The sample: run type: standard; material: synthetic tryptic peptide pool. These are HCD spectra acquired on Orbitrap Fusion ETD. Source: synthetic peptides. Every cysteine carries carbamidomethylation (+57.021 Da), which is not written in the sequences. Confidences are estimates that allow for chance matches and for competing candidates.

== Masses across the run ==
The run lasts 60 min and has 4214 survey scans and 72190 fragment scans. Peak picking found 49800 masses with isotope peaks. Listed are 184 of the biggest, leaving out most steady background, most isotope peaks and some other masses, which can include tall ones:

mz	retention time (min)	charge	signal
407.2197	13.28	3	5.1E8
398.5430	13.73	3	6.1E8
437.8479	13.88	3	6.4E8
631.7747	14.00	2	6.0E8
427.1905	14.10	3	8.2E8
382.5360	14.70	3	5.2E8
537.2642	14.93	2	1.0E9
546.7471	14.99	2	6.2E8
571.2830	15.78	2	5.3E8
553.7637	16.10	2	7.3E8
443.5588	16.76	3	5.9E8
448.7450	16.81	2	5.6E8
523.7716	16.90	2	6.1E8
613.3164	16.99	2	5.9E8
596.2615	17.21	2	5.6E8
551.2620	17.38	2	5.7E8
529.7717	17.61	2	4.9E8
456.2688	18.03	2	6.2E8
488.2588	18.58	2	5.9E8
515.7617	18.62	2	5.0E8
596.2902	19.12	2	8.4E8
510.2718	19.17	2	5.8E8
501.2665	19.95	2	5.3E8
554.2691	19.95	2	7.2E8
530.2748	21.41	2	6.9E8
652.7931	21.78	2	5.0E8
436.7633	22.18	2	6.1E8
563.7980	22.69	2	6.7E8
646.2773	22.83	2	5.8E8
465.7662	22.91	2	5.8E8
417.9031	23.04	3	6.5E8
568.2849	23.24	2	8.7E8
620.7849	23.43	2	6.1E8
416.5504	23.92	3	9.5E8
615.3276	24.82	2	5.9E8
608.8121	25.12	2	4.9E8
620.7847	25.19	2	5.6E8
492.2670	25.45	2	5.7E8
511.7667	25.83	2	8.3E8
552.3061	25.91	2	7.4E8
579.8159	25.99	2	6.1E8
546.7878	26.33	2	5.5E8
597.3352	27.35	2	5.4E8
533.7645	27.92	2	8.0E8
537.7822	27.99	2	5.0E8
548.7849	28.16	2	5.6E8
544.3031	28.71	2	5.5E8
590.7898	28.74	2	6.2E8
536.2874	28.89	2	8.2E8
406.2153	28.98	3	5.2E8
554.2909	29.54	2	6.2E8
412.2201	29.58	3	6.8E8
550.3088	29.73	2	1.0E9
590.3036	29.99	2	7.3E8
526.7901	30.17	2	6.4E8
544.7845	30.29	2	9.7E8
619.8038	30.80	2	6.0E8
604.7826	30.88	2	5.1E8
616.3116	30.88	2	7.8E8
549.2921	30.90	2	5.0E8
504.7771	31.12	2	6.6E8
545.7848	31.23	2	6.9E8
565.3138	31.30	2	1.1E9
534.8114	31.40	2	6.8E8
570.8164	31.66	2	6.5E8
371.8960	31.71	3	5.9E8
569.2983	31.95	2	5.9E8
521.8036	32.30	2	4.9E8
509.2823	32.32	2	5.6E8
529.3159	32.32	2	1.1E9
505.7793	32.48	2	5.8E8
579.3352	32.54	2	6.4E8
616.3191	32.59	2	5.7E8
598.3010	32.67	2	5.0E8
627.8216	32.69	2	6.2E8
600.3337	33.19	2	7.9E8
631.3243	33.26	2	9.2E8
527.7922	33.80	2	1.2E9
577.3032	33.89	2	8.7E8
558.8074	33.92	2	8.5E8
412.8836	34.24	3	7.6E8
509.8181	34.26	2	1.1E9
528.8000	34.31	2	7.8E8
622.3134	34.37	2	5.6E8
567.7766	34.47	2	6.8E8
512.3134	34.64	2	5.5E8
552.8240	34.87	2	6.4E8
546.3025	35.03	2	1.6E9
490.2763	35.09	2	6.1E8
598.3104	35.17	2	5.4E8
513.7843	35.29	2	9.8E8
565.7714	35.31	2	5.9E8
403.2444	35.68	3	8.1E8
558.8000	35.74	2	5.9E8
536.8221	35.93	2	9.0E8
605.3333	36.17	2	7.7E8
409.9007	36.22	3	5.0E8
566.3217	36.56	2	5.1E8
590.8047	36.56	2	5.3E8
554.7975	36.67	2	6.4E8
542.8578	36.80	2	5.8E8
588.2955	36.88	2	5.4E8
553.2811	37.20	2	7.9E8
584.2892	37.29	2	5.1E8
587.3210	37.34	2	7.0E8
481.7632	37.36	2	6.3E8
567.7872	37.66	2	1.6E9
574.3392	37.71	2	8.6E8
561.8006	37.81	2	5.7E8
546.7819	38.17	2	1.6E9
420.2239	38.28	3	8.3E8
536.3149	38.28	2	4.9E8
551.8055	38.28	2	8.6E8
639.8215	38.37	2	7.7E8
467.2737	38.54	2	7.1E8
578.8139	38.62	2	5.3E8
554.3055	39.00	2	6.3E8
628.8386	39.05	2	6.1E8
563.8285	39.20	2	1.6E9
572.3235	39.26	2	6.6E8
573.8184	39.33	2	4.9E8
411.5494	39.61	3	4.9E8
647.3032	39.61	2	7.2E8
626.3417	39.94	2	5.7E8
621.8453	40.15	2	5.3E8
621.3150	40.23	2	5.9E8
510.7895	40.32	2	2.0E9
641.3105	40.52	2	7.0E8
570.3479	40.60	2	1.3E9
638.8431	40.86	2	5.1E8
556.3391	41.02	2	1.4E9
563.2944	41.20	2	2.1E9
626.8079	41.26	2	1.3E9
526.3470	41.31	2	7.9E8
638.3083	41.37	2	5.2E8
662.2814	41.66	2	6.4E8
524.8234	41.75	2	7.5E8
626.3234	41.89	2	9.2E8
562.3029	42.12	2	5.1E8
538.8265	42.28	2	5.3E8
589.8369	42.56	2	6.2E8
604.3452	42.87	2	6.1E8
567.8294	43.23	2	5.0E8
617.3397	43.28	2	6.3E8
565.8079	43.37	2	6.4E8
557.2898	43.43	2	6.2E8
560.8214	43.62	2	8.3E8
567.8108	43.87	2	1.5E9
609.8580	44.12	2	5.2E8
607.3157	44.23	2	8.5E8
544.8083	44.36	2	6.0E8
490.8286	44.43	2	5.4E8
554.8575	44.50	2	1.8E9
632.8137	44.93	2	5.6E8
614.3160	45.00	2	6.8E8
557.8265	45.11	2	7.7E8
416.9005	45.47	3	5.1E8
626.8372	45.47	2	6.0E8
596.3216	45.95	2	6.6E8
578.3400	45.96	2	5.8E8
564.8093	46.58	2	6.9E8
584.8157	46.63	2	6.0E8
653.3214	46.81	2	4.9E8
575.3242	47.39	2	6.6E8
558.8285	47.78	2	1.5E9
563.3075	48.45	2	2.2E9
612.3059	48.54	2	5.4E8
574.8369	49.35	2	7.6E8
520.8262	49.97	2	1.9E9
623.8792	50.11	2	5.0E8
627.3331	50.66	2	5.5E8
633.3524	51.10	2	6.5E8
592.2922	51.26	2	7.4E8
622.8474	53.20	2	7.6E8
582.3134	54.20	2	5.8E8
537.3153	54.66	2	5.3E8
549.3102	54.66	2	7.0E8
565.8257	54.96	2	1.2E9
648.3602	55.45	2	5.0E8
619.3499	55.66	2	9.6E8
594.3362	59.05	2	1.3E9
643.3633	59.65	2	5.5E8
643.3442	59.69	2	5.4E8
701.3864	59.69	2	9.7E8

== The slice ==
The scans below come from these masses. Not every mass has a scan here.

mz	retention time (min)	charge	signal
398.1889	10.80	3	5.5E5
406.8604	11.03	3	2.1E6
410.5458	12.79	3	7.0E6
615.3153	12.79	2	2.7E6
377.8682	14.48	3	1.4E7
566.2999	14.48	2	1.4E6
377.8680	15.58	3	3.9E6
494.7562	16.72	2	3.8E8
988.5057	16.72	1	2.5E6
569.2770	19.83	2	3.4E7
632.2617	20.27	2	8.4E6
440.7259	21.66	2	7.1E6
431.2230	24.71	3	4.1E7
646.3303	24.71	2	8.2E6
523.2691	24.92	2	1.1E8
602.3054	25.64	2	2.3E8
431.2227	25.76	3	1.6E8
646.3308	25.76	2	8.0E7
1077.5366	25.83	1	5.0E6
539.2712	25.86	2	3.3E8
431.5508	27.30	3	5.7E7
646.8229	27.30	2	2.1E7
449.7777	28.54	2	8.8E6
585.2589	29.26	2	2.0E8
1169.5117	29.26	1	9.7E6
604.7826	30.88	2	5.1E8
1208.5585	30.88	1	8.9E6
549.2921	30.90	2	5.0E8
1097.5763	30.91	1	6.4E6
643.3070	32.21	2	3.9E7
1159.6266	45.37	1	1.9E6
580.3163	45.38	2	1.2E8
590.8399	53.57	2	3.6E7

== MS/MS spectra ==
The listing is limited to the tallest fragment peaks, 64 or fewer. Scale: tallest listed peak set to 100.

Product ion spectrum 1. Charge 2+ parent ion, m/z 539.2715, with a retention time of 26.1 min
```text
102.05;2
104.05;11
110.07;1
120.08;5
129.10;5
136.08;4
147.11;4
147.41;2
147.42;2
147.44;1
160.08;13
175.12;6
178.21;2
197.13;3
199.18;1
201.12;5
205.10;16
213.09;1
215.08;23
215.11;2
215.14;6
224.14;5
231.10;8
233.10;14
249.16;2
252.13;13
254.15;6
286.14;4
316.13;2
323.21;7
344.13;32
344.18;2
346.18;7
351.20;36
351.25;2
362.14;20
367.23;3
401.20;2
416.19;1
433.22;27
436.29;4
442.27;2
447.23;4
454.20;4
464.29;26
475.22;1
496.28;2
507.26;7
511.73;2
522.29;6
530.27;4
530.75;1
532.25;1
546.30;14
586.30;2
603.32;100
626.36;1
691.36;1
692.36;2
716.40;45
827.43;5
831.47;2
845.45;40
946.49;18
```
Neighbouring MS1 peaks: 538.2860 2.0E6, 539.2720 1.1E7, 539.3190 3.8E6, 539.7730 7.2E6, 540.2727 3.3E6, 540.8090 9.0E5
Proposed peptide: MTEIGLSGNR
ID confidence: 99%
Interpreted peaks: imm E = 102.05 | imm M = 104.05 | y_1+ = 175.12 | internal-LS = 201.12 | a_2+ = 205.10 | internal-TE-H2O = 213.09 | b_2-H2O+ = 215.08 | internal-TE = 231.10 | b_2+ = 233.10 | b_3-H2O+ = 344.13 | internal-TEI = 344.18 | y_3+ = 346.18 | b_3+ = 362.14 | internal-TEIG = 401.20 | y_4-NH3+ = 416.19 | y_4+ = 433.22 | a_4+ = 447.23 | b_4+ = 475.22 | parent-H2O++ = 530.27 | b_5+ = 532.25 | y_5+ = 546.30 | y_6-NH3+ = 586.30 | y_6+ = 603.32 | y_7+ = 716.40 | y_8-H2O+ = 827.43 | y_8+ = 845.45 | y_9+ = 946.49

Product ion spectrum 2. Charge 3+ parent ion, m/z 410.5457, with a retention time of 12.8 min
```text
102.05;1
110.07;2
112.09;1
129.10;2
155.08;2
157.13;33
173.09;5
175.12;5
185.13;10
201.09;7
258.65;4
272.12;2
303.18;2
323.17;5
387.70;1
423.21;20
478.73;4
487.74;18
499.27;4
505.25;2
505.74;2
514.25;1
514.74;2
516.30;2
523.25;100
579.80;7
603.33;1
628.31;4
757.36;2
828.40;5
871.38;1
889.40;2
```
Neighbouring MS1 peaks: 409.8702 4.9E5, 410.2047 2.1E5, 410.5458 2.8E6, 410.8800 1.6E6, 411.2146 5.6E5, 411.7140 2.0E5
Proposed peptide: ALAEAEEGQRR
ID confidence: 99%
Interpreted peaks: imm E = 102.05 | imm R-NH3 = 112.09 | a_2+ = 157.13 | internal-AE-CO = 173.09 | y_1+ = 175.12 | b_2+ = 185.13 | internal-AE = 201.09 | y_4++ = 258.65 | internal-AEA = 272.12 | y_5++ = 323.17 | y_6++ = 387.70 | y_7++ = 423.21 | y_8-H2O++ = 478.73 | y_8++ = 487.74 | y_4-NH3+ = 499.27 | y_9-H2O++ = 514.25 | y_9-NH3++ = 514.74 | y_4+ = 516.30 | y_9++ = 523.25 | y_10++ = 579.80 | y_5-NH3+ = 628.31 | y_6-NH3+ = 757.36 | y_7-NH3+ = 828.40

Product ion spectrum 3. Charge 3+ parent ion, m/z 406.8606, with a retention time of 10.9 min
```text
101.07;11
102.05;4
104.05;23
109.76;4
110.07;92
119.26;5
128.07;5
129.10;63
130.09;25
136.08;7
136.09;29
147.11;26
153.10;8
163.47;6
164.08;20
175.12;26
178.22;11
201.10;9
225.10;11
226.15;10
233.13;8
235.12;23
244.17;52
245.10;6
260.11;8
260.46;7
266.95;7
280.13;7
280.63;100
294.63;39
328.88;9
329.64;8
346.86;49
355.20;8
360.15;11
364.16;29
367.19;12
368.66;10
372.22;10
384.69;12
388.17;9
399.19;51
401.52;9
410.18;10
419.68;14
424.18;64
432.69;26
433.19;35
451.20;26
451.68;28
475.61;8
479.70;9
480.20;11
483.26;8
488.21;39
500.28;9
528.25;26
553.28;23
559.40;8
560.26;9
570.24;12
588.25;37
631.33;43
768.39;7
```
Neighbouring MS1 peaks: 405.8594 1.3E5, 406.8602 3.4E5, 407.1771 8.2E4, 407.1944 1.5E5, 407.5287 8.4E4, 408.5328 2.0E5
Proposed peptide: (+26.02)-HAESHMQQPK
ID confidence: 90%
Interpreted peaks: imm Q = 101.07 | imm E = 102.05 | imm M = 104.05 | imm H = 110.07 | y_1-H2O+ = 129.10 | y_1-NH3+ = 130.09 | a_1+ = 136.09 | y_1+ = 147.11 | b_1+ = 164.08 | internal-SH = 225.10 | y_2-H2O+ = 226.15 | b_2+ = 235.12 | y_2+ = 244.17 | internal-MQ = 260.11 | b_5++ = 294.63 | y_3-NH3+ = 355.20 | b_6++ = 360.15 | b_3+ = 364.16 | y_3+ = 372.22 | y_6++ = 384.69 | internal-MQQ = 388.17 | b_7++ = 424.18 | b_4-H2O+ = 433.19 | b_4+ = 451.20 | b_8-NH3++ = 479.70 | y_4-NH3+ = 483.26 | b_8++ = 488.21 | y_4+ = 500.28 | y_9++ = 528.25 | a_5+ = 560.26 | b_5-H2O+ = 570.24 | b_5+ = 588.25 | y_5+ = 631.33 | y_6+ = 768.39

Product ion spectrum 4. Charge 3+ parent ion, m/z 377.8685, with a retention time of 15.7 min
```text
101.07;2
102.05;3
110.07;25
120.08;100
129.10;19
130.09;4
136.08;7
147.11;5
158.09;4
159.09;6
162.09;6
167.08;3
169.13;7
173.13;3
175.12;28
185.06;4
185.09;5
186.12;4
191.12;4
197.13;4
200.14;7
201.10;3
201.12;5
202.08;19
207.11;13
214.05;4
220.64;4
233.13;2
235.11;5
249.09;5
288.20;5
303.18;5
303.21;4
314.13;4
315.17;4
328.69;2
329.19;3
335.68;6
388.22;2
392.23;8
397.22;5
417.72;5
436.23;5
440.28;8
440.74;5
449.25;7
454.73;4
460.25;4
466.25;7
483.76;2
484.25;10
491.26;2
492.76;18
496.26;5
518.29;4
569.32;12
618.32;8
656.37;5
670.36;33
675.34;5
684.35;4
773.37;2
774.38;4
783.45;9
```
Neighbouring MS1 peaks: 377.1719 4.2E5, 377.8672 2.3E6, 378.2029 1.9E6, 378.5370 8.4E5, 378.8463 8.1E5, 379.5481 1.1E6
Proposed peptide: FSNLTEHKR
ID confidence: 99%
Interpreted peaks: imm E = 102.05 | imm H = 110.07 | imm F = 120.08 | y_1-NH3+ = 158.09 | y_1+ = 175.12 | internal-SN = 202.08 | a_2+ = 207.11 | y_3++ = 220.64 | b_2+ = 235.11 | y_2+ = 303.21 | internal-SNL = 315.17 | y_5++ = 335.68 | y_6++ = 392.23 | y_7-NH3++ = 440.74 | y_7++ = 449.25 | y_8-H2O++ = 483.76 | y_8-NH3++ = 484.25 | y_8++ = 492.76 | y_4+ = 569.32 | y_5+ = 670.36 | y_6+ = 783.45

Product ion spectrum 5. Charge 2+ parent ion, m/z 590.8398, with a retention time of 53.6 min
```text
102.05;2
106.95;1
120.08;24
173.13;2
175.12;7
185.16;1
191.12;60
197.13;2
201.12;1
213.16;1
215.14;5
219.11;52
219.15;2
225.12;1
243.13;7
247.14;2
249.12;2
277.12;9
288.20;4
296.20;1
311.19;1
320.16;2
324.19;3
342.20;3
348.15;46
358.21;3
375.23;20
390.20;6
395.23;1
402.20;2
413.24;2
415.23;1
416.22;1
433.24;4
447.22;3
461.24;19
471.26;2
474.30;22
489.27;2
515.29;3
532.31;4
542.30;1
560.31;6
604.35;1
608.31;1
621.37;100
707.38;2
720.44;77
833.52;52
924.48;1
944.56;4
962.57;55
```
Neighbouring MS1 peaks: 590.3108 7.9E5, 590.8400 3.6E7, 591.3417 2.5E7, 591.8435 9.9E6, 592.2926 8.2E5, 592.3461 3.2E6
Proposed peptide: AFELVFVSLR
ID confidence: 99%
Interpreted peaks: imm E = 102.05 | imm F = 120.08 | internal-SL-CO = 173.13 | y_1+ = 175.12 | internal-LV-CO = 185.16 | a_2+ = 191.12 | internal-SL = 201.12 | internal-LV = 213.16 | internal-EL-CO = 215.14 | b_2+ = 219.11 | internal-VF-CO = 219.15 | internal-EL-H2O = 225.12 | internal-EL = 243.13 | internal-VF = 247.14 | internal-FE-CO = 249.12 | internal-FE = 277.12 | y_2+ = 288.20 | y_5++ = 311.19 | a_3+ = 320.16 | internal-ELV-H2O = 324.19 | internal-ELV = 342.20 | b_3+ = 348.15 | y_3-NH3+ = 358.21 | y_3+ = 375.23 | internal-FEL = 390.20 | a_4+ = 433.24 | b_4+ = 461.24 | y_4+ = 474.30 | internal-FELV = 489.27 | a_5+ = 532.31 | b_5+ = 560.31 | y_5-NH3+ = 604.35 | y_5+ = 621.37 | b_6+ = 707.38 | y_6+ = 720.44 | y_7+ = 833.52 | y_8-H2O+ = 944.56 | y_8+ = 962.57

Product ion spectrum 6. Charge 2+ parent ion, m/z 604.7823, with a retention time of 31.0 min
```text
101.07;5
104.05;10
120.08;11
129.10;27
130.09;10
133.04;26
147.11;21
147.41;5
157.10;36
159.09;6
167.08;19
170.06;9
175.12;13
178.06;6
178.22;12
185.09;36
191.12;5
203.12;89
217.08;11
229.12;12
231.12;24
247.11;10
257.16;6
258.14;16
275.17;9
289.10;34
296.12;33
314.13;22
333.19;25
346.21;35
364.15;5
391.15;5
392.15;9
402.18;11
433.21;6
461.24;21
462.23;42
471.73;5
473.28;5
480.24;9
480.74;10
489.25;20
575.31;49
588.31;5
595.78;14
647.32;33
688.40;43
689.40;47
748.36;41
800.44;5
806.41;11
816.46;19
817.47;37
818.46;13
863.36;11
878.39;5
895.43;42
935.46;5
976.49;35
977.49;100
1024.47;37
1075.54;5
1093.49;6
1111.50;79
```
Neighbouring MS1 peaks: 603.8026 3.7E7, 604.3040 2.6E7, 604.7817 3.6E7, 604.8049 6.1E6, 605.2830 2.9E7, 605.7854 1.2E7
Proposed peptide: PSEFTWDAQK
ID confidence: 99%
Interpreted peaks: imm Q = 101.07 | imm F = 120.08 | y_1-H2O+ = 129.10 | y_1-NH3+ = 130.09 | y_1+ = 147.11 | a_2+ = 157.10 | imm W = 159.09 | b_2-H2O+ = 167.08 | b_2+ = 185.09 | y_2-H2O+ = 257.16 | y_2-NH3+ = 258.14 | y_2+ = 275.17 | b_3-H2O+ = 296.12 | b_3+ = 314.13 | y_3+ = 346.21 | internal-SEF = 364.15 | parent-H2O++ = 595.78 | y_5+ = 647.32 | b_7+ = 863.36 | y_7+ = 895.43 | y_8+ = 1024.47 | y_9-H2O+ = 1093.49 | y_9+ = 1111.50

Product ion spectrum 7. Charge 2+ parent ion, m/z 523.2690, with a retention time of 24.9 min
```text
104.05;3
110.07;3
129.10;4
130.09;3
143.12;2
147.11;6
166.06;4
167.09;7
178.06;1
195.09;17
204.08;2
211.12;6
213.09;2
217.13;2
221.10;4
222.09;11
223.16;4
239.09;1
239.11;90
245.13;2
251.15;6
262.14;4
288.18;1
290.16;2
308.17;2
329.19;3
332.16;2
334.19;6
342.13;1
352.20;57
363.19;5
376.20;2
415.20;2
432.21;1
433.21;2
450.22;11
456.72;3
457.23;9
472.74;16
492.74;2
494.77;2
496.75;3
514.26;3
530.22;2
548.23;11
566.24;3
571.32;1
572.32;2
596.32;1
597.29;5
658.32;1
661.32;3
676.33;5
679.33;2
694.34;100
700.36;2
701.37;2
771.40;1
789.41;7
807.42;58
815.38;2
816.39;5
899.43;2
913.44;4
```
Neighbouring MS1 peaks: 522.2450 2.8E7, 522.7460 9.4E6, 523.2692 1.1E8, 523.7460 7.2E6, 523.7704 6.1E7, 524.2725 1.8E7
Proposed peptide: THLPFSTDK
ID confidence: 99%
Interpreted peaks: imm H = 110.07 | y_1-H2O+ = 129.10 | y_1-NH3+ = 130.09 | y_1+ = 147.11 | a_2+ = 211.12 | internal-PF-CO = 217.13 | b_2-H2O+ = 221.10 | internal-HL-CO = 223.16 | b_2+ = 239.11 | internal-PF = 245.13 | internal-HL = 251.15 | y_2+ = 262.14 | internal-PFS = 332.16 | b_3-H2O+ = 334.19 | b_3+ = 352.20 | y_3+ = 363.19 | y_4-H2O+ = 432.21 | internal-PFST = 433.21 | y_4+ = 450.22 | y_8++ = 472.74 | parent-H2O++ = 514.26 | internal-PFSTD = 548.23 | b_5+ = 596.32 | y_5+ = 597.29 | y_6-H2O+ = 676.33 | y_6+ = 694.34 | y_7-H2O+ = 789.41 | y_7+ = 807.42 | b_8+ = 899.43

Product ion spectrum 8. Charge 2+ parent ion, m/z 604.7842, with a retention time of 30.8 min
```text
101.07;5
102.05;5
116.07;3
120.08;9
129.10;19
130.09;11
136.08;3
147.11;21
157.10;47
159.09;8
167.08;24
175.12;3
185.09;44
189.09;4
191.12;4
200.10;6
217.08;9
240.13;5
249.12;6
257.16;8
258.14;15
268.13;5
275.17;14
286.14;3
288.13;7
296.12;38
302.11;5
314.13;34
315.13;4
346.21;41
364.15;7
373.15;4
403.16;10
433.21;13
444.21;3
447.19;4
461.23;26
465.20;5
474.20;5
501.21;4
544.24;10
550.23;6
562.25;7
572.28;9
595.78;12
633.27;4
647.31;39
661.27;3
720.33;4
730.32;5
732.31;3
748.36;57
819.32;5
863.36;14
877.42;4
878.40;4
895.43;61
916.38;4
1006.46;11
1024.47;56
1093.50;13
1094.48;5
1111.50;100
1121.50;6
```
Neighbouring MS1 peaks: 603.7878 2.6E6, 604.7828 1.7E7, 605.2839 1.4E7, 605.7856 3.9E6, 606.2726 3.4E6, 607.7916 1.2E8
The same precursor as scan 6 and at about the same time. Recurring here: that scan's b_7+, y_1+, y_2+, y_3+, y_5+, y_7+, y_8+ and y_9+.
Proposed peptide: PSEFTWDAQK
ID confidence: 99%
Interpreted peaks: imm Q = 101.07 | imm E = 102.05 | imm F = 120.08 | y_1-H2O+ = 129.10 | y_1-NH3+ = 130.09 | y_1+ = 147.11 | a_2+ = 157.10 | imm W = 159.09 | b_2-H2O+ = 167.08 | b_2+ = 185.09 | internal-SE-CO = 189.09 | internal-AQ = 200.10 | internal-SE = 217.08 | internal-FT = 249.12 | y_2-H2O+ = 257.16 | y_2-NH3+ = 258.14 | y_2+ = 275.17 | a_3+ = 286.14 | internal-TW = 288.13 | b_3-H2O+ = 296.12 | internal-WD = 302.11 | b_3+ = 314.13 | internal-DAQ = 315.13 | y_3+ = 346.21 | internal-SEF = 364.15 | internal-WDA = 373.15 | internal-TWD = 403.16 | y_4-NH3+ = 444.21 | y_4+ = 461.23 | internal-SEFT = 465.20 | internal-TWDA = 474.20 | internal-WDAQ = 501.21 | b_5-H2O+ = 544.24 | internal-FTWD = 550.23 | b_5+ = 562.25 | parent-H2O++ = 595.78 | y_5+ = 647.31 | b_6-H2O+ = 730.32 | y_6+ = 748.36 | b_7+ = 863.36 | y_7-H2O+ = 877.42 | y_7-NH3+ = 878.40 | y_7+ = 895.43 | b_8-H2O+ = 916.38 | y_8-H2O+ = 1006.46 | y_8+ = 1024.47 | y_9-H2O+ = 1093.50 | y_9-NH3+ = 1094.48 | y_9+ = 1111.50

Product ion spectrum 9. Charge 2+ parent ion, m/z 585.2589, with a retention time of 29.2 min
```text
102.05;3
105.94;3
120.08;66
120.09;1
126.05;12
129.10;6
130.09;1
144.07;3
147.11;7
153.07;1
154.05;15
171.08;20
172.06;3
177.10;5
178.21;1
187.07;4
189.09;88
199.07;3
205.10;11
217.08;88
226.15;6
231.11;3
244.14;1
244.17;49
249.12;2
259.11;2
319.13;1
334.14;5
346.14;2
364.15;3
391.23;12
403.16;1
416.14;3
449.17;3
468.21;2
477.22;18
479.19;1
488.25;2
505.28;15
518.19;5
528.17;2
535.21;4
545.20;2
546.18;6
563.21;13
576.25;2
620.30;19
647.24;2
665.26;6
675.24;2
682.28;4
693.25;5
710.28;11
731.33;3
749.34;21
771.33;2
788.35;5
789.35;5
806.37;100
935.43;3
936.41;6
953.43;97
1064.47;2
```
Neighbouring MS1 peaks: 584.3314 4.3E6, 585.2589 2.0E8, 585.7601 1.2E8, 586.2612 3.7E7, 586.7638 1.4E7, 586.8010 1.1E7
Proposed peptide: SEFGEDNFPK
ID confidence: 99%
Interpreted peaks: imm E = 102.05 | imm F = 120.08 | y_1-H2O+ = 129.10 | y_1-NH3+ = 130.09 | y_1+ = 147.11 | internal-FG-CO = 177.10 | internal-GE = 187.07 | a_2+ = 189.09 | b_2-H2O+ = 199.07 | internal-FG = 205.10 | b_2+ = 217.08 | y_2-H2O+ = 226.15 | y_2+ = 244.17 | internal-EFG = 334.14 | b_3-H2O+ = 346.14 | b_3+ = 364.15 | y_3+ = 391.23 | b_4-H2O+ = 403.16 | internal-GEDN = 416.14 | internal-FGED = 449.17 | y_8-H2O++ = 468.21 | y_8++ = 477.22 | y_4-NH3+ = 488.25 | y_4+ = 505.28 | parent-H2O++ = 576.25 | y_5+ = 620.30 | b_6-H2O+ = 647.24 | y_6-H2O+ = 731.33 | y_6+ = 749.34 | y_7-H2O+ = 788.35 | y_7-NH3+ = 789.35 | y_7+ = 806.37 | y_8-H2O+ = 935.43 | y_8-NH3+ = 936.41 | y_8+ = 953.43 | y_9-H2O+ = 1064.47

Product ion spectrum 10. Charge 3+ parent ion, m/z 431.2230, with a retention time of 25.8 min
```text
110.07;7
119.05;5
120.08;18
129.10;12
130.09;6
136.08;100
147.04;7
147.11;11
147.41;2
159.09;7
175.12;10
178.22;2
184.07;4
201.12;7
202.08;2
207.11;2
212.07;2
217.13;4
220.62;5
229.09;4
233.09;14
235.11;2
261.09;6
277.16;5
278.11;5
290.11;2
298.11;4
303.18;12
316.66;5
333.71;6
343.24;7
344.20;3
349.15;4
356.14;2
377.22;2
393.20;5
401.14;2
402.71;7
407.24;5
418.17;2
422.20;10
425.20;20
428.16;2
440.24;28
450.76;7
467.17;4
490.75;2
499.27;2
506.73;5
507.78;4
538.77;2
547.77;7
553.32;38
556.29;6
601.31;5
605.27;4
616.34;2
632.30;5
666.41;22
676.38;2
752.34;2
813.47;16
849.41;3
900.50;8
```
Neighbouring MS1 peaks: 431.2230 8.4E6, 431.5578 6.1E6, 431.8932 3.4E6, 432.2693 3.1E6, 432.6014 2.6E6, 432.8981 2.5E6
Proposed peptide: YNNSFILHQR
ID confidence: 99%
Interpreted peaks: imm H = 110.07 | imm F = 120.08 | imm Y = 136.08 | y_1+ = 175.12 | internal-NS-H2O = 184.07 | internal-NS = 202.08 | internal-SF-CO = 207.11 | y_3++ = 220.62 | internal-NN = 229.09 | internal-SF = 235.11 | b_2-NH3+ = 261.09 | y_4++ = 277.16 | b_2+ = 278.11 | y_2+ = 303.18 | y_5++ = 333.71 | internal-NSF = 349.15 | y_6++ = 407.24 | y_3+ = 440.24 | y_7++ = 450.76 | y_8-NH3++ = 499.27 | y_8++ = 507.78 | y_4+ = 553.32 | y_9-NH3++ = 556.29 | y_5+ = 666.41 | y_6+ = 813.47 | y_7+ = 900.50

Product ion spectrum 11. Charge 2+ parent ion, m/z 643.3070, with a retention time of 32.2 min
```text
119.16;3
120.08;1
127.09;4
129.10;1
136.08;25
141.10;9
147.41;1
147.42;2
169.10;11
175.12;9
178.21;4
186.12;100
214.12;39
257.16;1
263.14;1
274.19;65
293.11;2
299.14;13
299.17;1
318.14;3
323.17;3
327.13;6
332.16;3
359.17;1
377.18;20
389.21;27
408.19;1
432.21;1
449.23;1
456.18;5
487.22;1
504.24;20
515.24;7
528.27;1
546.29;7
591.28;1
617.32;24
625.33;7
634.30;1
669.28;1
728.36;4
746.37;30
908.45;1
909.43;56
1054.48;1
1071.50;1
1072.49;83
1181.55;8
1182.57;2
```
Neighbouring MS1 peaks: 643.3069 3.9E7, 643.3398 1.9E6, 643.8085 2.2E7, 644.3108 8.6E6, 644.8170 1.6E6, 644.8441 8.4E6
Proposed peptide: NVYYELN(+0.98)DVR
ID confidence: 99%
Interpreted peaks: imm Y = 136.08 | y_1+ = 175.12 | a_2+ = 186.12 | b_2+ = 214.12 | y_2-NH3+ = 257.16 | internal-VY = 263.14 | y_2+ = 274.19 | internal-YE = 293.11 | internal-YY-CO = 299.14 | internal-YY = 327.13 | b_3-H2O+ = 359.17 | b_3+ = 377.18 | y_3+ = 389.21 | internal-YYE = 456.18 | y_4-NH3+ = 487.22 | y_4+ = 504.24 | y_5+ = 617.32 | parent-H2O++ = 634.30 | b_5+ = 669.28 | y_6-H2O+ = 728.36 | y_6+ = 746.37 | y_7+ = 909.43 | y_8-H2O+ = 1054.48 | y_8+ = 1072.49

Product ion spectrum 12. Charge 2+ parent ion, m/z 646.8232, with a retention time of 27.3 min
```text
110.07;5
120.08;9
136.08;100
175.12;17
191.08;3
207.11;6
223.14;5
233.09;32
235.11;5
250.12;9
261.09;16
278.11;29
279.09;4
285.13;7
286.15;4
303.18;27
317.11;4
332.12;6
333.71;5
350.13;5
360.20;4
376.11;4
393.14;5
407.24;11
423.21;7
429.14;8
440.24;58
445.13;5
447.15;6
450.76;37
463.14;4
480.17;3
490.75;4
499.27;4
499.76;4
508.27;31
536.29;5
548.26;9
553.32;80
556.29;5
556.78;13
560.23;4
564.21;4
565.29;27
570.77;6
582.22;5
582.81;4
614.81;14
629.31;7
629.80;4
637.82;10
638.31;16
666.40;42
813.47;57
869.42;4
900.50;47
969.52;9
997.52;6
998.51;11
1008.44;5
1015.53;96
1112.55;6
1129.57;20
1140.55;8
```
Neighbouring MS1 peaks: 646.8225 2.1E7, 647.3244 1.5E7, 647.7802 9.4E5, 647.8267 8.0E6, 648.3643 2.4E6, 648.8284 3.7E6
Against scan 10, this peptide measures about 0.98 Da heavier. The peaks in common include scan 10's y_3+, y_4+, y_5+, y_5++, y_6+, y_6++, y_7+ and y_7++. Moved by the same mass, divided by the ion's charge: that scan's y_8++ to 508.27.
Proposed peptide: YNN(+0.98)SFILHQR
ID confidence: 99%
Interpreted peaks: imm H = 110.07 | imm F = 120.08 | imm Y = 136.08 | y_1+ = 175.12 | internal-SF-CO = 207.11 | internal-SF = 235.11 | a_2+ = 250.12 | b_2-NH3+ = 261.09 | b_2+ = 278.11 | y_2-NH3+ = 286.15 | y_2+ = 303.18 | internal-NN(+0.98)S = 317.11 | internal-N(+0.98)SF-H2O = 332.12 | y_5++ = 333.71 | internal-N(+0.98)SF = 350.13 | b_3-NH3+ = 376.11 | b_3+ = 393.14 | y_6++ = 407.24 | y_3-NH3+ = 423.21 | y_3+ = 440.24 | y_7++ = 450.76 | b_4-NH3+ = 463.14 | b_4+ = 480.17 | y_8-H2O++ = 499.27 | y_8-NH3++ = 499.76 | y_8++ = 508.27 | y_4-NH3+ = 536.29 | y_4+ = 553.32 | y_9-H2O++ = 556.29 | y_9-NH3++ = 556.78 | y_9++ = 565.29 | parent-H2O++ = 637.82 | parent-NH3++ = 638.31 | y_5+ = 666.40 | y_6+ = 813.47 | y_7+ = 900.50 | y_8-H2O+ = 997.52 | y_8-NH3+ = 998.51 | y_8+ = 1015.53 | y_9-NH3+ = 1112.55 | y_9+ = 1129.57

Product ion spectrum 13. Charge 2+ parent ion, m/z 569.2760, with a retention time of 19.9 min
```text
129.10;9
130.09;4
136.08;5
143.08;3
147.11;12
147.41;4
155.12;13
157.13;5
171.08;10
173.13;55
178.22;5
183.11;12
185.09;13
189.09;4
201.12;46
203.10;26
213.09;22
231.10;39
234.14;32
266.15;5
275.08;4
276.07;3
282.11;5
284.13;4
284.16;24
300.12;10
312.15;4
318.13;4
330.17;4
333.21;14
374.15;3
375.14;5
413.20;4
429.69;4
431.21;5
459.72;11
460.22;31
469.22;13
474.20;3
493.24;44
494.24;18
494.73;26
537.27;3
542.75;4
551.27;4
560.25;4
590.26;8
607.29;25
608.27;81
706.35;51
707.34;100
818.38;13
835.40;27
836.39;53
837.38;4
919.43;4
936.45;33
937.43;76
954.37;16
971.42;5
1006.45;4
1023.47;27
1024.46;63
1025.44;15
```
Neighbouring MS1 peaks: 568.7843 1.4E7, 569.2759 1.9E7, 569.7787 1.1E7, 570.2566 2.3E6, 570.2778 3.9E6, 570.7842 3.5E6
Proposed peptide: LSTEVN(+0.98)CVSK
ID confidence: 98%
Interpreted peaks: y_1-H2O+ = 129.10 | y_1-NH3+ = 130.09 | y_1+ = 147.11 | internal-ST-H2O = 171.08 | a_2+ = 173.13 | b_2-H2O+ = 183.11 | internal-ST = 189.09 | b_2+ = 201.12 | internal-TE-CO = 203.10 | internal-TE-H2O = 213.09 | internal-TE = 231.10 | y_2+ = 234.14 | internal-N(+0.98)C = 276.07 | b_3-H2O+ = 284.16 | internal-STE-H2O = 300.12 | internal-TEV-H2O = 312.15 | internal-STE = 318.13 | internal-TEV = 330.17 | y_3+ = 333.21 | internal-VN(+0.98)C = 375.14 | b_4-H2O+ = 413.20 | b_4+ = 431.21 | y_8-H2O++ = 460.22 | y_8++ = 469.22 | internal-VN(+0.98)CV = 474.20 | y_4+ = 493.24 | y_4+ isotope = 494.24 | y_5-H2O+ = 590.26 | y_5+ = 608.27 | y_6+ = 707.34 | y_7-H2O+ = 818.38 | y_7+ = 836.39 | y_7+ isotope = 837.38 | y_8-H2O+ = 919.43 | y_8+ = 937.43 | y_9-H2O+ = 1006.45 | y_9+ = 1024.46

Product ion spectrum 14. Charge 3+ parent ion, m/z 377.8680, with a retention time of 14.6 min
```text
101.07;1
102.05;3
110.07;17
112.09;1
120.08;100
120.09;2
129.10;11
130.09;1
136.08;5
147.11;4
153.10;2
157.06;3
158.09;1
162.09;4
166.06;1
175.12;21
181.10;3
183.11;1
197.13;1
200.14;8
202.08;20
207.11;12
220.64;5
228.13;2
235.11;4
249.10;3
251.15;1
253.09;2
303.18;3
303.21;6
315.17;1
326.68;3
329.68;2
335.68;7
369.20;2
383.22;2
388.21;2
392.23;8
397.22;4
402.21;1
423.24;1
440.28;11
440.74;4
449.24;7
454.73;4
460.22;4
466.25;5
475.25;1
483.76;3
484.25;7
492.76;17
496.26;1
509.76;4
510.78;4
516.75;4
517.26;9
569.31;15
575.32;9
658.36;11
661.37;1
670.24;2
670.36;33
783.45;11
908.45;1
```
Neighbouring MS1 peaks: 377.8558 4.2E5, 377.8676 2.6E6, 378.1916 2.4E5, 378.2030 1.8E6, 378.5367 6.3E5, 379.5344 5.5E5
The same precursor as scan 4. The peaks in common include scan 4's y_3++, y_4+, y_5+, y_5++, y_6+, y_6++, y_7++ and y_8++.
Proposed peptide: FSNLTEHKR
ID confidence: 99%
Interpreted peaks: imm E = 102.05 | imm H = 110.07 | imm R-NH3 = 112.09 | imm F = 120.08 | y_1-NH3+ = 158.09 | y_1+ = 175.12 | internal-NL-CO = 200.14 | internal-SN = 202.08 | a_2+ = 207.11 | y_3++ = 220.64 | internal-NL = 228.13 | b_2+ = 235.11 | y_2+ = 303.21 | internal-SNL = 315.17 | y_5-H2O++ = 326.68 | y_5++ = 335.68 | y_6-H2O++ = 383.22 | y_6++ = 392.23 | y_3+ = 440.28 | y_7-NH3++ = 440.74 | y_7++ = 449.24 | y_8-H2O++ = 483.76 | y_8-NH3++ = 484.25 | y_8++ = 492.76 | internal-TEHK = 496.26 | y_4+ = 569.31 | y_5+ = 670.36 | y_6+ = 783.45

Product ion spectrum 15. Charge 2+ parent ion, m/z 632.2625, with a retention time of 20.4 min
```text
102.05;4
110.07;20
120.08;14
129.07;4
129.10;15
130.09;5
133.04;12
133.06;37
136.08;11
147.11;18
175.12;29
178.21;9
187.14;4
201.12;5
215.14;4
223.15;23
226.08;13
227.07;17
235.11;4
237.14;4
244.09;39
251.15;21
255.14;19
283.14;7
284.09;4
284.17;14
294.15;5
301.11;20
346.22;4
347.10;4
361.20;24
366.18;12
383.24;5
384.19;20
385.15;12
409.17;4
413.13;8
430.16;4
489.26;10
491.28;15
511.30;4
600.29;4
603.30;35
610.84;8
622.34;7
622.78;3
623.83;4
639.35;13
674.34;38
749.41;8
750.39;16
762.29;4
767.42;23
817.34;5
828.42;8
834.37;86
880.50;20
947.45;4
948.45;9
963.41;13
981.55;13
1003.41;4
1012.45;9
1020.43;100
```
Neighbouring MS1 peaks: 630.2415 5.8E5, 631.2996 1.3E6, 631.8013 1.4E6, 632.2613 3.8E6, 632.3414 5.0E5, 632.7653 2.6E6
Proposed peptide: DQGECANQWR
ID confidence: 99%
Interpreted peaks: imm E = 102.05 | imm C(cam) = 133.04 | y_1+ = 175.12 | b_2-H2O+ = 226.08 | b_2-NH3+ = 227.07 | b_2+ = 244.09 | b_3-NH3+ = 284.09 | b_3+ = 301.11 | internal-GEC = 347.10 | y_2+ = 361.20 | y_6-NH3++ = 409.17 | b_4-NH3+ = 413.13 | b_4+ = 430.16 | y_3+ = 489.26 | y_4+ = 603.30 | y_5+ = 674.34 | y_6-NH3+ = 817.34 | y_6+ = 834.37 | y_7+ = 963.41 | y_8-NH3+ = 1003.41 | y_8+ = 1020.43

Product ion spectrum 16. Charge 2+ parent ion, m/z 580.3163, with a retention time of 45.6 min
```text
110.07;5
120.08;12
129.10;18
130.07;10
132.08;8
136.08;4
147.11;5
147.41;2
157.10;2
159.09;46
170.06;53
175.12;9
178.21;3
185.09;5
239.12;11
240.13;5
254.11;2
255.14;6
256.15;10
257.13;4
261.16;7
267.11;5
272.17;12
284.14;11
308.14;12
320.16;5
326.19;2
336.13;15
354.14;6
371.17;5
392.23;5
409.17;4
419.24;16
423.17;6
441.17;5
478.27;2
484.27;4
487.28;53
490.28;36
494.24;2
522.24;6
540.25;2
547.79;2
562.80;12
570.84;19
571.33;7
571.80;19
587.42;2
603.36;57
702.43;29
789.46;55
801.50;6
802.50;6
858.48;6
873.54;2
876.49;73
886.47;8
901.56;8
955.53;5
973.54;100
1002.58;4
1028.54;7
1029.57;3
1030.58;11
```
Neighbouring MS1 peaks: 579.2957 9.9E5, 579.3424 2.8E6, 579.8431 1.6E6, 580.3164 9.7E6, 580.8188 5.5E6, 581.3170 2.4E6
Proposed peptide: WPSSVLAFPR
ID confidence: 99%
Interpreted peaks: imm F = 120.08 | internal-PS-CO = 157.10 | imm W = 159.09 | y_1+ = 175.12 | internal-PS = 185.09 | y_2-NH3+ = 255.14 | a_2+ = 256.15 | y_2+ = 272.17 | b_2+ = 284.14 | b_3+ = 371.17 | y_3+ = 419.24 | y_9-H2O++ = 478.27 | internal-PSSVL = 484.27 | y_9++ = 487.28 | y_4+ = 490.28 | parent-NH3++ = 571.80 | y_5+ = 603.36 | y_6+ = 702.43 | y_7+ = 789.46 | y_8-H2O+ = 858.48 | y_8+ = 876.49 | y_9-H2O+ = 955.53 | y_9+ = 973.54

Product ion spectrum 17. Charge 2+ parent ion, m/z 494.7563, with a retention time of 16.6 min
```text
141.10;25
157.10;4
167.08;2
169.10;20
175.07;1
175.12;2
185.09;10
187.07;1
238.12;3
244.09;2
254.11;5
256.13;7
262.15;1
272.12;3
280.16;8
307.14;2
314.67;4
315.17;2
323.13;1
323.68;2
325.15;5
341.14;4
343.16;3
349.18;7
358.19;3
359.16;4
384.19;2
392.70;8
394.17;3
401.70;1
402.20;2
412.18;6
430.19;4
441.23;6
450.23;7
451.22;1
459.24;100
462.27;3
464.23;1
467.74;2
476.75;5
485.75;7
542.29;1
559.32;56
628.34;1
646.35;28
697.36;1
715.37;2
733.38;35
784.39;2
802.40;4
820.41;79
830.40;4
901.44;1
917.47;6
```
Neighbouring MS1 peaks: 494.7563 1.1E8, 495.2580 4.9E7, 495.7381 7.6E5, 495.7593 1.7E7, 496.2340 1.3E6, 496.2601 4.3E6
Proposed peptide: APSSSPLSSR
ID confidence: 99%
Interpreted peaks: a_2+ = 141.10 | internal-PS-CO = 157.10 | internal-PS-H2O = 167.08 | b_2+ = 169.10 | internal-SS = 175.07 | y_1+ = 175.12 | internal-PS = 185.09 | b_3-H2O+ = 238.12 | internal-PSS-H2O = 254.11 | b_3+ = 256.13 | y_2+ = 262.15 | internal-PSS = 272.12 | y_5++ = 280.16 | y_6-H2O++ = 314.67 | y_6-NH3++ = 315.17 | y_6++ = 323.68 | b_4-H2O+ = 325.15 | b_4+ = 343.16 | y_3+ = 349.18 | y_7-H2O++ = 358.19 | internal-PSSS = 359.16 | y_8-H2O++ = 401.70 | y_8-NH3++ = 402.20 | b_5-H2O+ = 412.18 | b_5+ = 430.19 | y_9-H2O++ = 450.23 | y_9++ = 459.24 | y_4+ = 462.27 | parent-H2O++ = 485.75 | y_5-NH3+ = 542.29 | y_5+ = 559.32 | y_6-H2O+ = 628.34 | y_6+ = 646.35 | y_7-H2O+ = 715.37 | y_7+ = 733.38 | y_8-H2O+ = 802.40 | y_8+ = 820.41 | y_9+ = 917.47

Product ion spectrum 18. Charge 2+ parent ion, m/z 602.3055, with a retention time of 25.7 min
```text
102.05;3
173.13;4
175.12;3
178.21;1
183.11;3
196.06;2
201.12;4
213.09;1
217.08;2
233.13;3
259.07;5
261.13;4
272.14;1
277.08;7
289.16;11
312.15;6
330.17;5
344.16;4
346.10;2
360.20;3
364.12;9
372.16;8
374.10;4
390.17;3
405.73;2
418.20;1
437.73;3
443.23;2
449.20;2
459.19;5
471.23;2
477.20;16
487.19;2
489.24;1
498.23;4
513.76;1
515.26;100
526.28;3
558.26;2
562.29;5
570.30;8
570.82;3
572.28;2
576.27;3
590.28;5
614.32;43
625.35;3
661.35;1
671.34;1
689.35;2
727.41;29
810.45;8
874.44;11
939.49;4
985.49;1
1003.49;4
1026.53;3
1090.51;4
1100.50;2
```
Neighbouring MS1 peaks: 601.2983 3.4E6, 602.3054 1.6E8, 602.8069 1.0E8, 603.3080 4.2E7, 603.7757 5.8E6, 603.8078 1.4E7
Proposed peptide: LSEM(+15.99)IVPENR
ID confidence: 99%
Interpreted peaks: imm E = 102.05 | a_2+ = 173.13 | y_1+ = 175.12 | b_2-H2O+ = 183.11 | b_2+ = 201.12 | internal-SE = 217.08 | internal-M(+15.99)I-CO = 233.13 | internal-EM(+15.99)-H2O = 259.07 | internal-M(+15.99)I = 261.13 | y_2-NH3+ = 272.14 | internal-EM(+15.99) = 277.08 | y_2+ = 289.16 | b_3-H2O+ = 312.15 | b_3+ = 330.17 | internal-SEM(+15.99)-H2O = 346.10 | internal-M(+15.99)IV = 360.20 | internal-SEM(+15.99) = 364.12 | internal-EM(+15.99)I-H2O = 372.16 | internal-EM(+15.99)I = 390.17 | y_7-CH4SO++ = 405.73 | y_3+ = 418.20 | y_7++ = 437.73 | a_4+ = 449.20 | b_4-H2O+ = 459.19 | b_4+ = 477.20 | internal-EM(+15.99)IV = 489.24 | y_4-NH3+ = 498.23 | y_4+ = 515.26 | b_5-CH4SO+ = 526.28 | a_5+ = 562.29 | parent-CH4SO++ = 570.30 | parent-CH4SO++ isotope = 570.82 | b_5-H2O+ = 572.28 | b_5+ = 590.28 | y_5+ = 614.32 | b_6-CH4SO+ = 625.35 | a_6+ = 661.35 | b_6-H2O+ = 671.34 | b_6+ = 689.35 | y_6+ = 727.41 | y_7-CH4SO+ = 810.45 | y_7+ = 874.44 | y_8-CH4SO+ = 939.49 | y_8+ = 1003.49 | y_9-CH4SO+ = 1026.53 | y_9+ = 1090.51

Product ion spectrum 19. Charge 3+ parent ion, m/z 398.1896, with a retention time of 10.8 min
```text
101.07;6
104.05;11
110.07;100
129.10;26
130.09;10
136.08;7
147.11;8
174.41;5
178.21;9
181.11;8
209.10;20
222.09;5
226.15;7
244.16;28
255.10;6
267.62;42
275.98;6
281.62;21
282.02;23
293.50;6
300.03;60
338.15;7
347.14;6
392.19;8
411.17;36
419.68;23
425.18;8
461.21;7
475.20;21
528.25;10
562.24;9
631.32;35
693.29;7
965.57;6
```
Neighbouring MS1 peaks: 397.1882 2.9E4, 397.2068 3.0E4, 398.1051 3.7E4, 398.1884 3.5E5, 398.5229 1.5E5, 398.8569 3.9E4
Against scan 3, the neutral mass is about 26.01 Da lighter. The peaks in common include that scan's y_1+, y_2+, y_5+ and y_9++. Shifted by that mass, divided by the ion's charge: that scan's b_2+ to 209.10, b_3+ to 338.15, b_4+ to 425.18, b_5+ to 562.24, b_5++ to 281.62.
Proposed peptide: HAESHMQQPK
ID confidence: 99%
Interpreted peaks: imm Q = 101.07 | imm M = 104.05 | imm H = 110.07 | y_1-H2O+ = 129.10 | y_1-NH3+ = 130.09 | y_1+ = 147.11 | a_2+ = 181.11 | b_2+ = 209.10 | y_2-H2O+ = 226.15 | y_2+ = 244.16 | b_5++ = 281.62 | b_3+ = 338.15 | b_6++ = 347.14 | parent-H2O+++ = 392.19 | b_7++ = 411.17 | b_4+ = 425.18 | b_8++ = 475.20 | y_9++ = 528.25 | b_5+ = 562.24 | y_5+ = 631.32

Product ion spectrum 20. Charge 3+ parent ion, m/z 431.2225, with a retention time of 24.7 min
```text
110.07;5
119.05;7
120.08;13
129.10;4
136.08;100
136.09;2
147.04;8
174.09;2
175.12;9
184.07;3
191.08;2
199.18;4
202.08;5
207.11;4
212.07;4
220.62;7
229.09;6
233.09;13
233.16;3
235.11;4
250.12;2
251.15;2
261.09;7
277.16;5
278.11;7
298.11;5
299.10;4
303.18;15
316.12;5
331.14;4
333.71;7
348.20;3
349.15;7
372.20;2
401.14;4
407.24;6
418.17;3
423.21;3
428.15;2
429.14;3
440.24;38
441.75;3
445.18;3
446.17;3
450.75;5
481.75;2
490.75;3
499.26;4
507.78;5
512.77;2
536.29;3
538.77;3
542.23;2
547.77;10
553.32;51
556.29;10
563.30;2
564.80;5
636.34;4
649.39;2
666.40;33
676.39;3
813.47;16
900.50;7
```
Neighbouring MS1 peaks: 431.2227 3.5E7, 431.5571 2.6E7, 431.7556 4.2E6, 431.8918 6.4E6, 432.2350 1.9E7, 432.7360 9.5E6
The same precursor as scan 10. The peaks in common include that scan's y_4++, y_5+, y_5++, y_6+, y_6++, y_7+, y_7++ and y_8++.
Proposed peptide: YNNSFILHQR
ID confidence: 99%
Interpreted peaks: imm H = 110.07 | imm F = 120.08 | imm Y = 136.08 | internal-NS-CO = 174.09 | y_1+ = 175.12 | internal-NS-H2O = 184.07 | internal-NS = 202.08 | internal-SF-CO = 207.11 | y_3++ = 220.62 | internal-NN = 229.09 | internal-SF = 235.11 | a_2+ = 250.12 | internal-LH = 251.15 | b_2-NH3+ = 261.09 | y_4++ = 277.16 | b_2+ = 278.11 | internal-NNS-H2O = 298.11 | y_2+ = 303.18 | internal-NNS = 316.12 | internal-NSF-H2O = 331.14 | y_5++ = 333.71 | internal-SFI = 348.20 | internal-NSF = 349.15 | y_6++ = 407.24 | y_3-NH3+ = 423.21 | y_3+ = 440.24 | y_7-H2O++ = 441.75 | y_7++ = 450.75 | y_8-NH3++ = 499.26 | y_8++ = 507.78 | y_4-NH3+ = 536.29 | y_4+ = 553.32 | y_9-NH3++ = 556.29 | y_9++ = 564.80 | y_5+ = 666.40 | y_6+ = 813.47 | y_7+ = 900.50

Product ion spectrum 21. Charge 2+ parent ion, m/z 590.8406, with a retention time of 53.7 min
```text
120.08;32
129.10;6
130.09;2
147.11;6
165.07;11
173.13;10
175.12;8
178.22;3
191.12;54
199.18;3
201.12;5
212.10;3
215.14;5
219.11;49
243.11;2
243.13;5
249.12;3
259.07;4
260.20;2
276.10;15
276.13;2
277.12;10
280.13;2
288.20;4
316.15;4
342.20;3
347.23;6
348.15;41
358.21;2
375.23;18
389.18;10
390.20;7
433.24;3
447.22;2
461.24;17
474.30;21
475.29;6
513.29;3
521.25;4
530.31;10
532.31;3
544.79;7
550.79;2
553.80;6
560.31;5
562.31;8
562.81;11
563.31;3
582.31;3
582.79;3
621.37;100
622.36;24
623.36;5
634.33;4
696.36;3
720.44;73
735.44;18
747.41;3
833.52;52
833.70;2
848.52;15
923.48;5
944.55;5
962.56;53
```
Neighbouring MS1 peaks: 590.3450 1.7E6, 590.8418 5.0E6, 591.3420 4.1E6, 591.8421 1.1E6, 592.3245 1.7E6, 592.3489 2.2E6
Same precursor as scan 5 and at about the same time. The peaks in common include scan 5's y_1+, y_2+, y_3+, y_4+, y_5+, y_6+, y_7+ and y_8+.
Proposed peptide: AFELVFVSLR
ID confidence: 99%
Interpreted peaks: imm F = 120.08 | internal-SL-CO = 173.13 | y_1+ = 175.12 | a_2+ = 191.12 | internal-SL = 201.12 | internal-EL-CO = 215.14 | b_2+ = 219.11 | internal-EL = 243.13 | internal-FE-CO = 249.12 | internal-FE = 277.12 | y_2+ = 288.20 | internal-ELV = 342.20 | b_3+ = 348.15 | y_3-NH3+ = 358.21 | y_3+ = 375.23 | internal-FEL = 390.20 | a_4+ = 433.24 | b_4+ = 461.24 | y_4+ = 474.30 | a_5+ = 532.31 | b_5+ = 560.31 | y_5+ = 621.37 | y_5+ isotope = 622.36 | y_6+ = 720.44 | y_7+ = 833.52 | y_8-H2O+ = 944.55 | y_8+ = 962.56

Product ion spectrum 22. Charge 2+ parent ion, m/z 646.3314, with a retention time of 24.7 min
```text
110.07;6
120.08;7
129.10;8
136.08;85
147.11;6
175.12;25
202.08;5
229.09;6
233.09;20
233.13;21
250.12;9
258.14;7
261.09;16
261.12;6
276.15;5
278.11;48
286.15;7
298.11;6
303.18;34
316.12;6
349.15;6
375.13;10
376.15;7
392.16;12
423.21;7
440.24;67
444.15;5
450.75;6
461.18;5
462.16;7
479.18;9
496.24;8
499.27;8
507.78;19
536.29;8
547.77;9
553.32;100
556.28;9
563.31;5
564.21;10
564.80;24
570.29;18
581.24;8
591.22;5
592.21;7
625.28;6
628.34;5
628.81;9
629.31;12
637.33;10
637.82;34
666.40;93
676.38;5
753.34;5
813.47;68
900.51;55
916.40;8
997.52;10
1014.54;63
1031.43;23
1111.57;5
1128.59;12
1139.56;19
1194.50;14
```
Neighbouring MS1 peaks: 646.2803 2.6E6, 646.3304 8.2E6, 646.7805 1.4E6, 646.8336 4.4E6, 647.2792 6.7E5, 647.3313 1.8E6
Same neutral mass as scan 10, in a different charge state. Shared peaks include scan 10's y_2+, y_3+, y_4+, y_5+, y_6+, y_7+, y_7++ and y_8++.
Proposed peptide: YNNSFILHQR
ID confidence: 99%
Interpreted peaks: imm H = 110.07 | imm F = 120.08 | imm Y = 136.08 | y_1+ = 175.12 | internal-NS = 202.08 | internal-NN = 229.09 | a_2+ = 250.12 | b_2-NH3+ = 261.09 | b_2+ = 278.11 | y_2-NH3+ = 286.15 | internal-NNS-H2O = 298.11 | y_2+ = 303.18 | internal-NNS = 316.12 | internal-NSF = 349.15 | b_3-NH3+ = 375.13 | b_3+ = 392.16 | y_3-NH3+ = 423.21 | y_3+ = 440.24 | y_7++ = 450.75 | b_4-H2O+ = 461.18 | b_4-NH3+ = 462.16 | b_4+ = 479.18 | y_8-NH3++ = 499.27 | y_8++ = 507.78 | y_4-NH3+ = 536.29 | y_4+ = 553.32 | y_9-NH3++ = 556.28 | y_9++ = 564.80 | parent-H2O++ = 637.33 | parent-NH3++ = 637.82 | y_5+ = 666.40 | y_6+ = 813.47 | y_7+ = 900.51 | y_8-NH3+ = 997.52 | y_8+ = 1014.54 | y_9-NH3+ = 1111.57 | y_9+ = 1128.59

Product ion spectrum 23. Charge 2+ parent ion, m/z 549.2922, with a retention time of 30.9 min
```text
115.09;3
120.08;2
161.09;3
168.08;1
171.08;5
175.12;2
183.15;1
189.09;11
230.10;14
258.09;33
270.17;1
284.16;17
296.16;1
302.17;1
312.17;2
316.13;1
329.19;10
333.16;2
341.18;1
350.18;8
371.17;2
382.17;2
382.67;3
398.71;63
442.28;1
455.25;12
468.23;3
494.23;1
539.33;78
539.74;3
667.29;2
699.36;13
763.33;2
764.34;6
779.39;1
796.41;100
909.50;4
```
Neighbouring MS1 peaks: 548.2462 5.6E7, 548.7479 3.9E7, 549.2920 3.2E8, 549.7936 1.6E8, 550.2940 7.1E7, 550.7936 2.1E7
Proposed peptide: TSLPCPLPGR
ID confidence: 99%
Interpreted peaks: a_2+ = 161.09 | b_2-H2O+ = 171.08 | y_1+ = 175.12 | b_2+ = 189.09 | internal-PC-CO = 230.10 | internal-PC = 258.09 | y_5++ = 270.17 | b_3-H2O+ = 284.16 | b_3+ = 302.17 | y_3-NH3+ = 312.17 | y_3+ = 329.19 | y_6++ = 350.18 | internal-LPC = 371.17 | y_7++ = 398.71 | y_4+ = 442.28 | y_8++ = 455.25 | internal-LPCP = 468.23 | y_5+ = 539.33 | y_6+ = 699.36 | y_7-NH3+ = 779.39 | y_7+ = 796.41 | y_8+ = 909.50

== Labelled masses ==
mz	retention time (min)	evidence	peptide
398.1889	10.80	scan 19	HAESHMQQPK
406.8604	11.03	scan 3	(+26.02)-HAESHMQQPK
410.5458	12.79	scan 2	ALAEAEEGQRR
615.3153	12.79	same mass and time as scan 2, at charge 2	ALAEAEEGQRR
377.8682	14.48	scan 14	FSNLTEHKR
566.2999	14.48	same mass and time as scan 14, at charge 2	FSNLTEHKR
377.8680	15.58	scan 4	FSNLTEHKR
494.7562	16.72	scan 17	APSSSPLSSR
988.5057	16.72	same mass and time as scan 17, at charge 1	APSSSPLSSR
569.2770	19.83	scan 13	LSTEVN(+0.98)CVSK
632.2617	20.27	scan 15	DQGECANQWR
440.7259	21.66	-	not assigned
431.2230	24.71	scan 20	YNNSFILHQR
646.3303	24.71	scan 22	YNNSFILHQR
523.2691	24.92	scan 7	THLPFSTDK
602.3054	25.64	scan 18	LSEM(+15.99)IVPENR
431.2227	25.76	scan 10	YNNSFILHQR
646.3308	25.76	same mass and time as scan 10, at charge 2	YNNSFILHQR
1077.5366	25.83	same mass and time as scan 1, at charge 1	MTEIGLSGNR
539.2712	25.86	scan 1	MTEIGLSGNR
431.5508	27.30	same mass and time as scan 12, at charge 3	YNN(+0.98)SFILHQR
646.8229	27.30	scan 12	YNN(+0.98)SFILHQR
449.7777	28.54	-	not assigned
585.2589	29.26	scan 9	SEFGEDNFPK
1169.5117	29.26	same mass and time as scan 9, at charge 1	SEFGEDNFPK
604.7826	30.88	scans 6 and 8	PSEFTWDAQK
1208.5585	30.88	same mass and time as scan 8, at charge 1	PSEFTWDAQK
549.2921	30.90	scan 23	TSLPCPLPGR
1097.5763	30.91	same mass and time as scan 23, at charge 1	TSLPCPLPGR
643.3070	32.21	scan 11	NVYYELN(+0.98)DVR
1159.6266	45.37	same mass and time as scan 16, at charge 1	WPSSVLAFPR
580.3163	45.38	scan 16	WPSSVLAFPR
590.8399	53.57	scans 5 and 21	AFELVFVSLR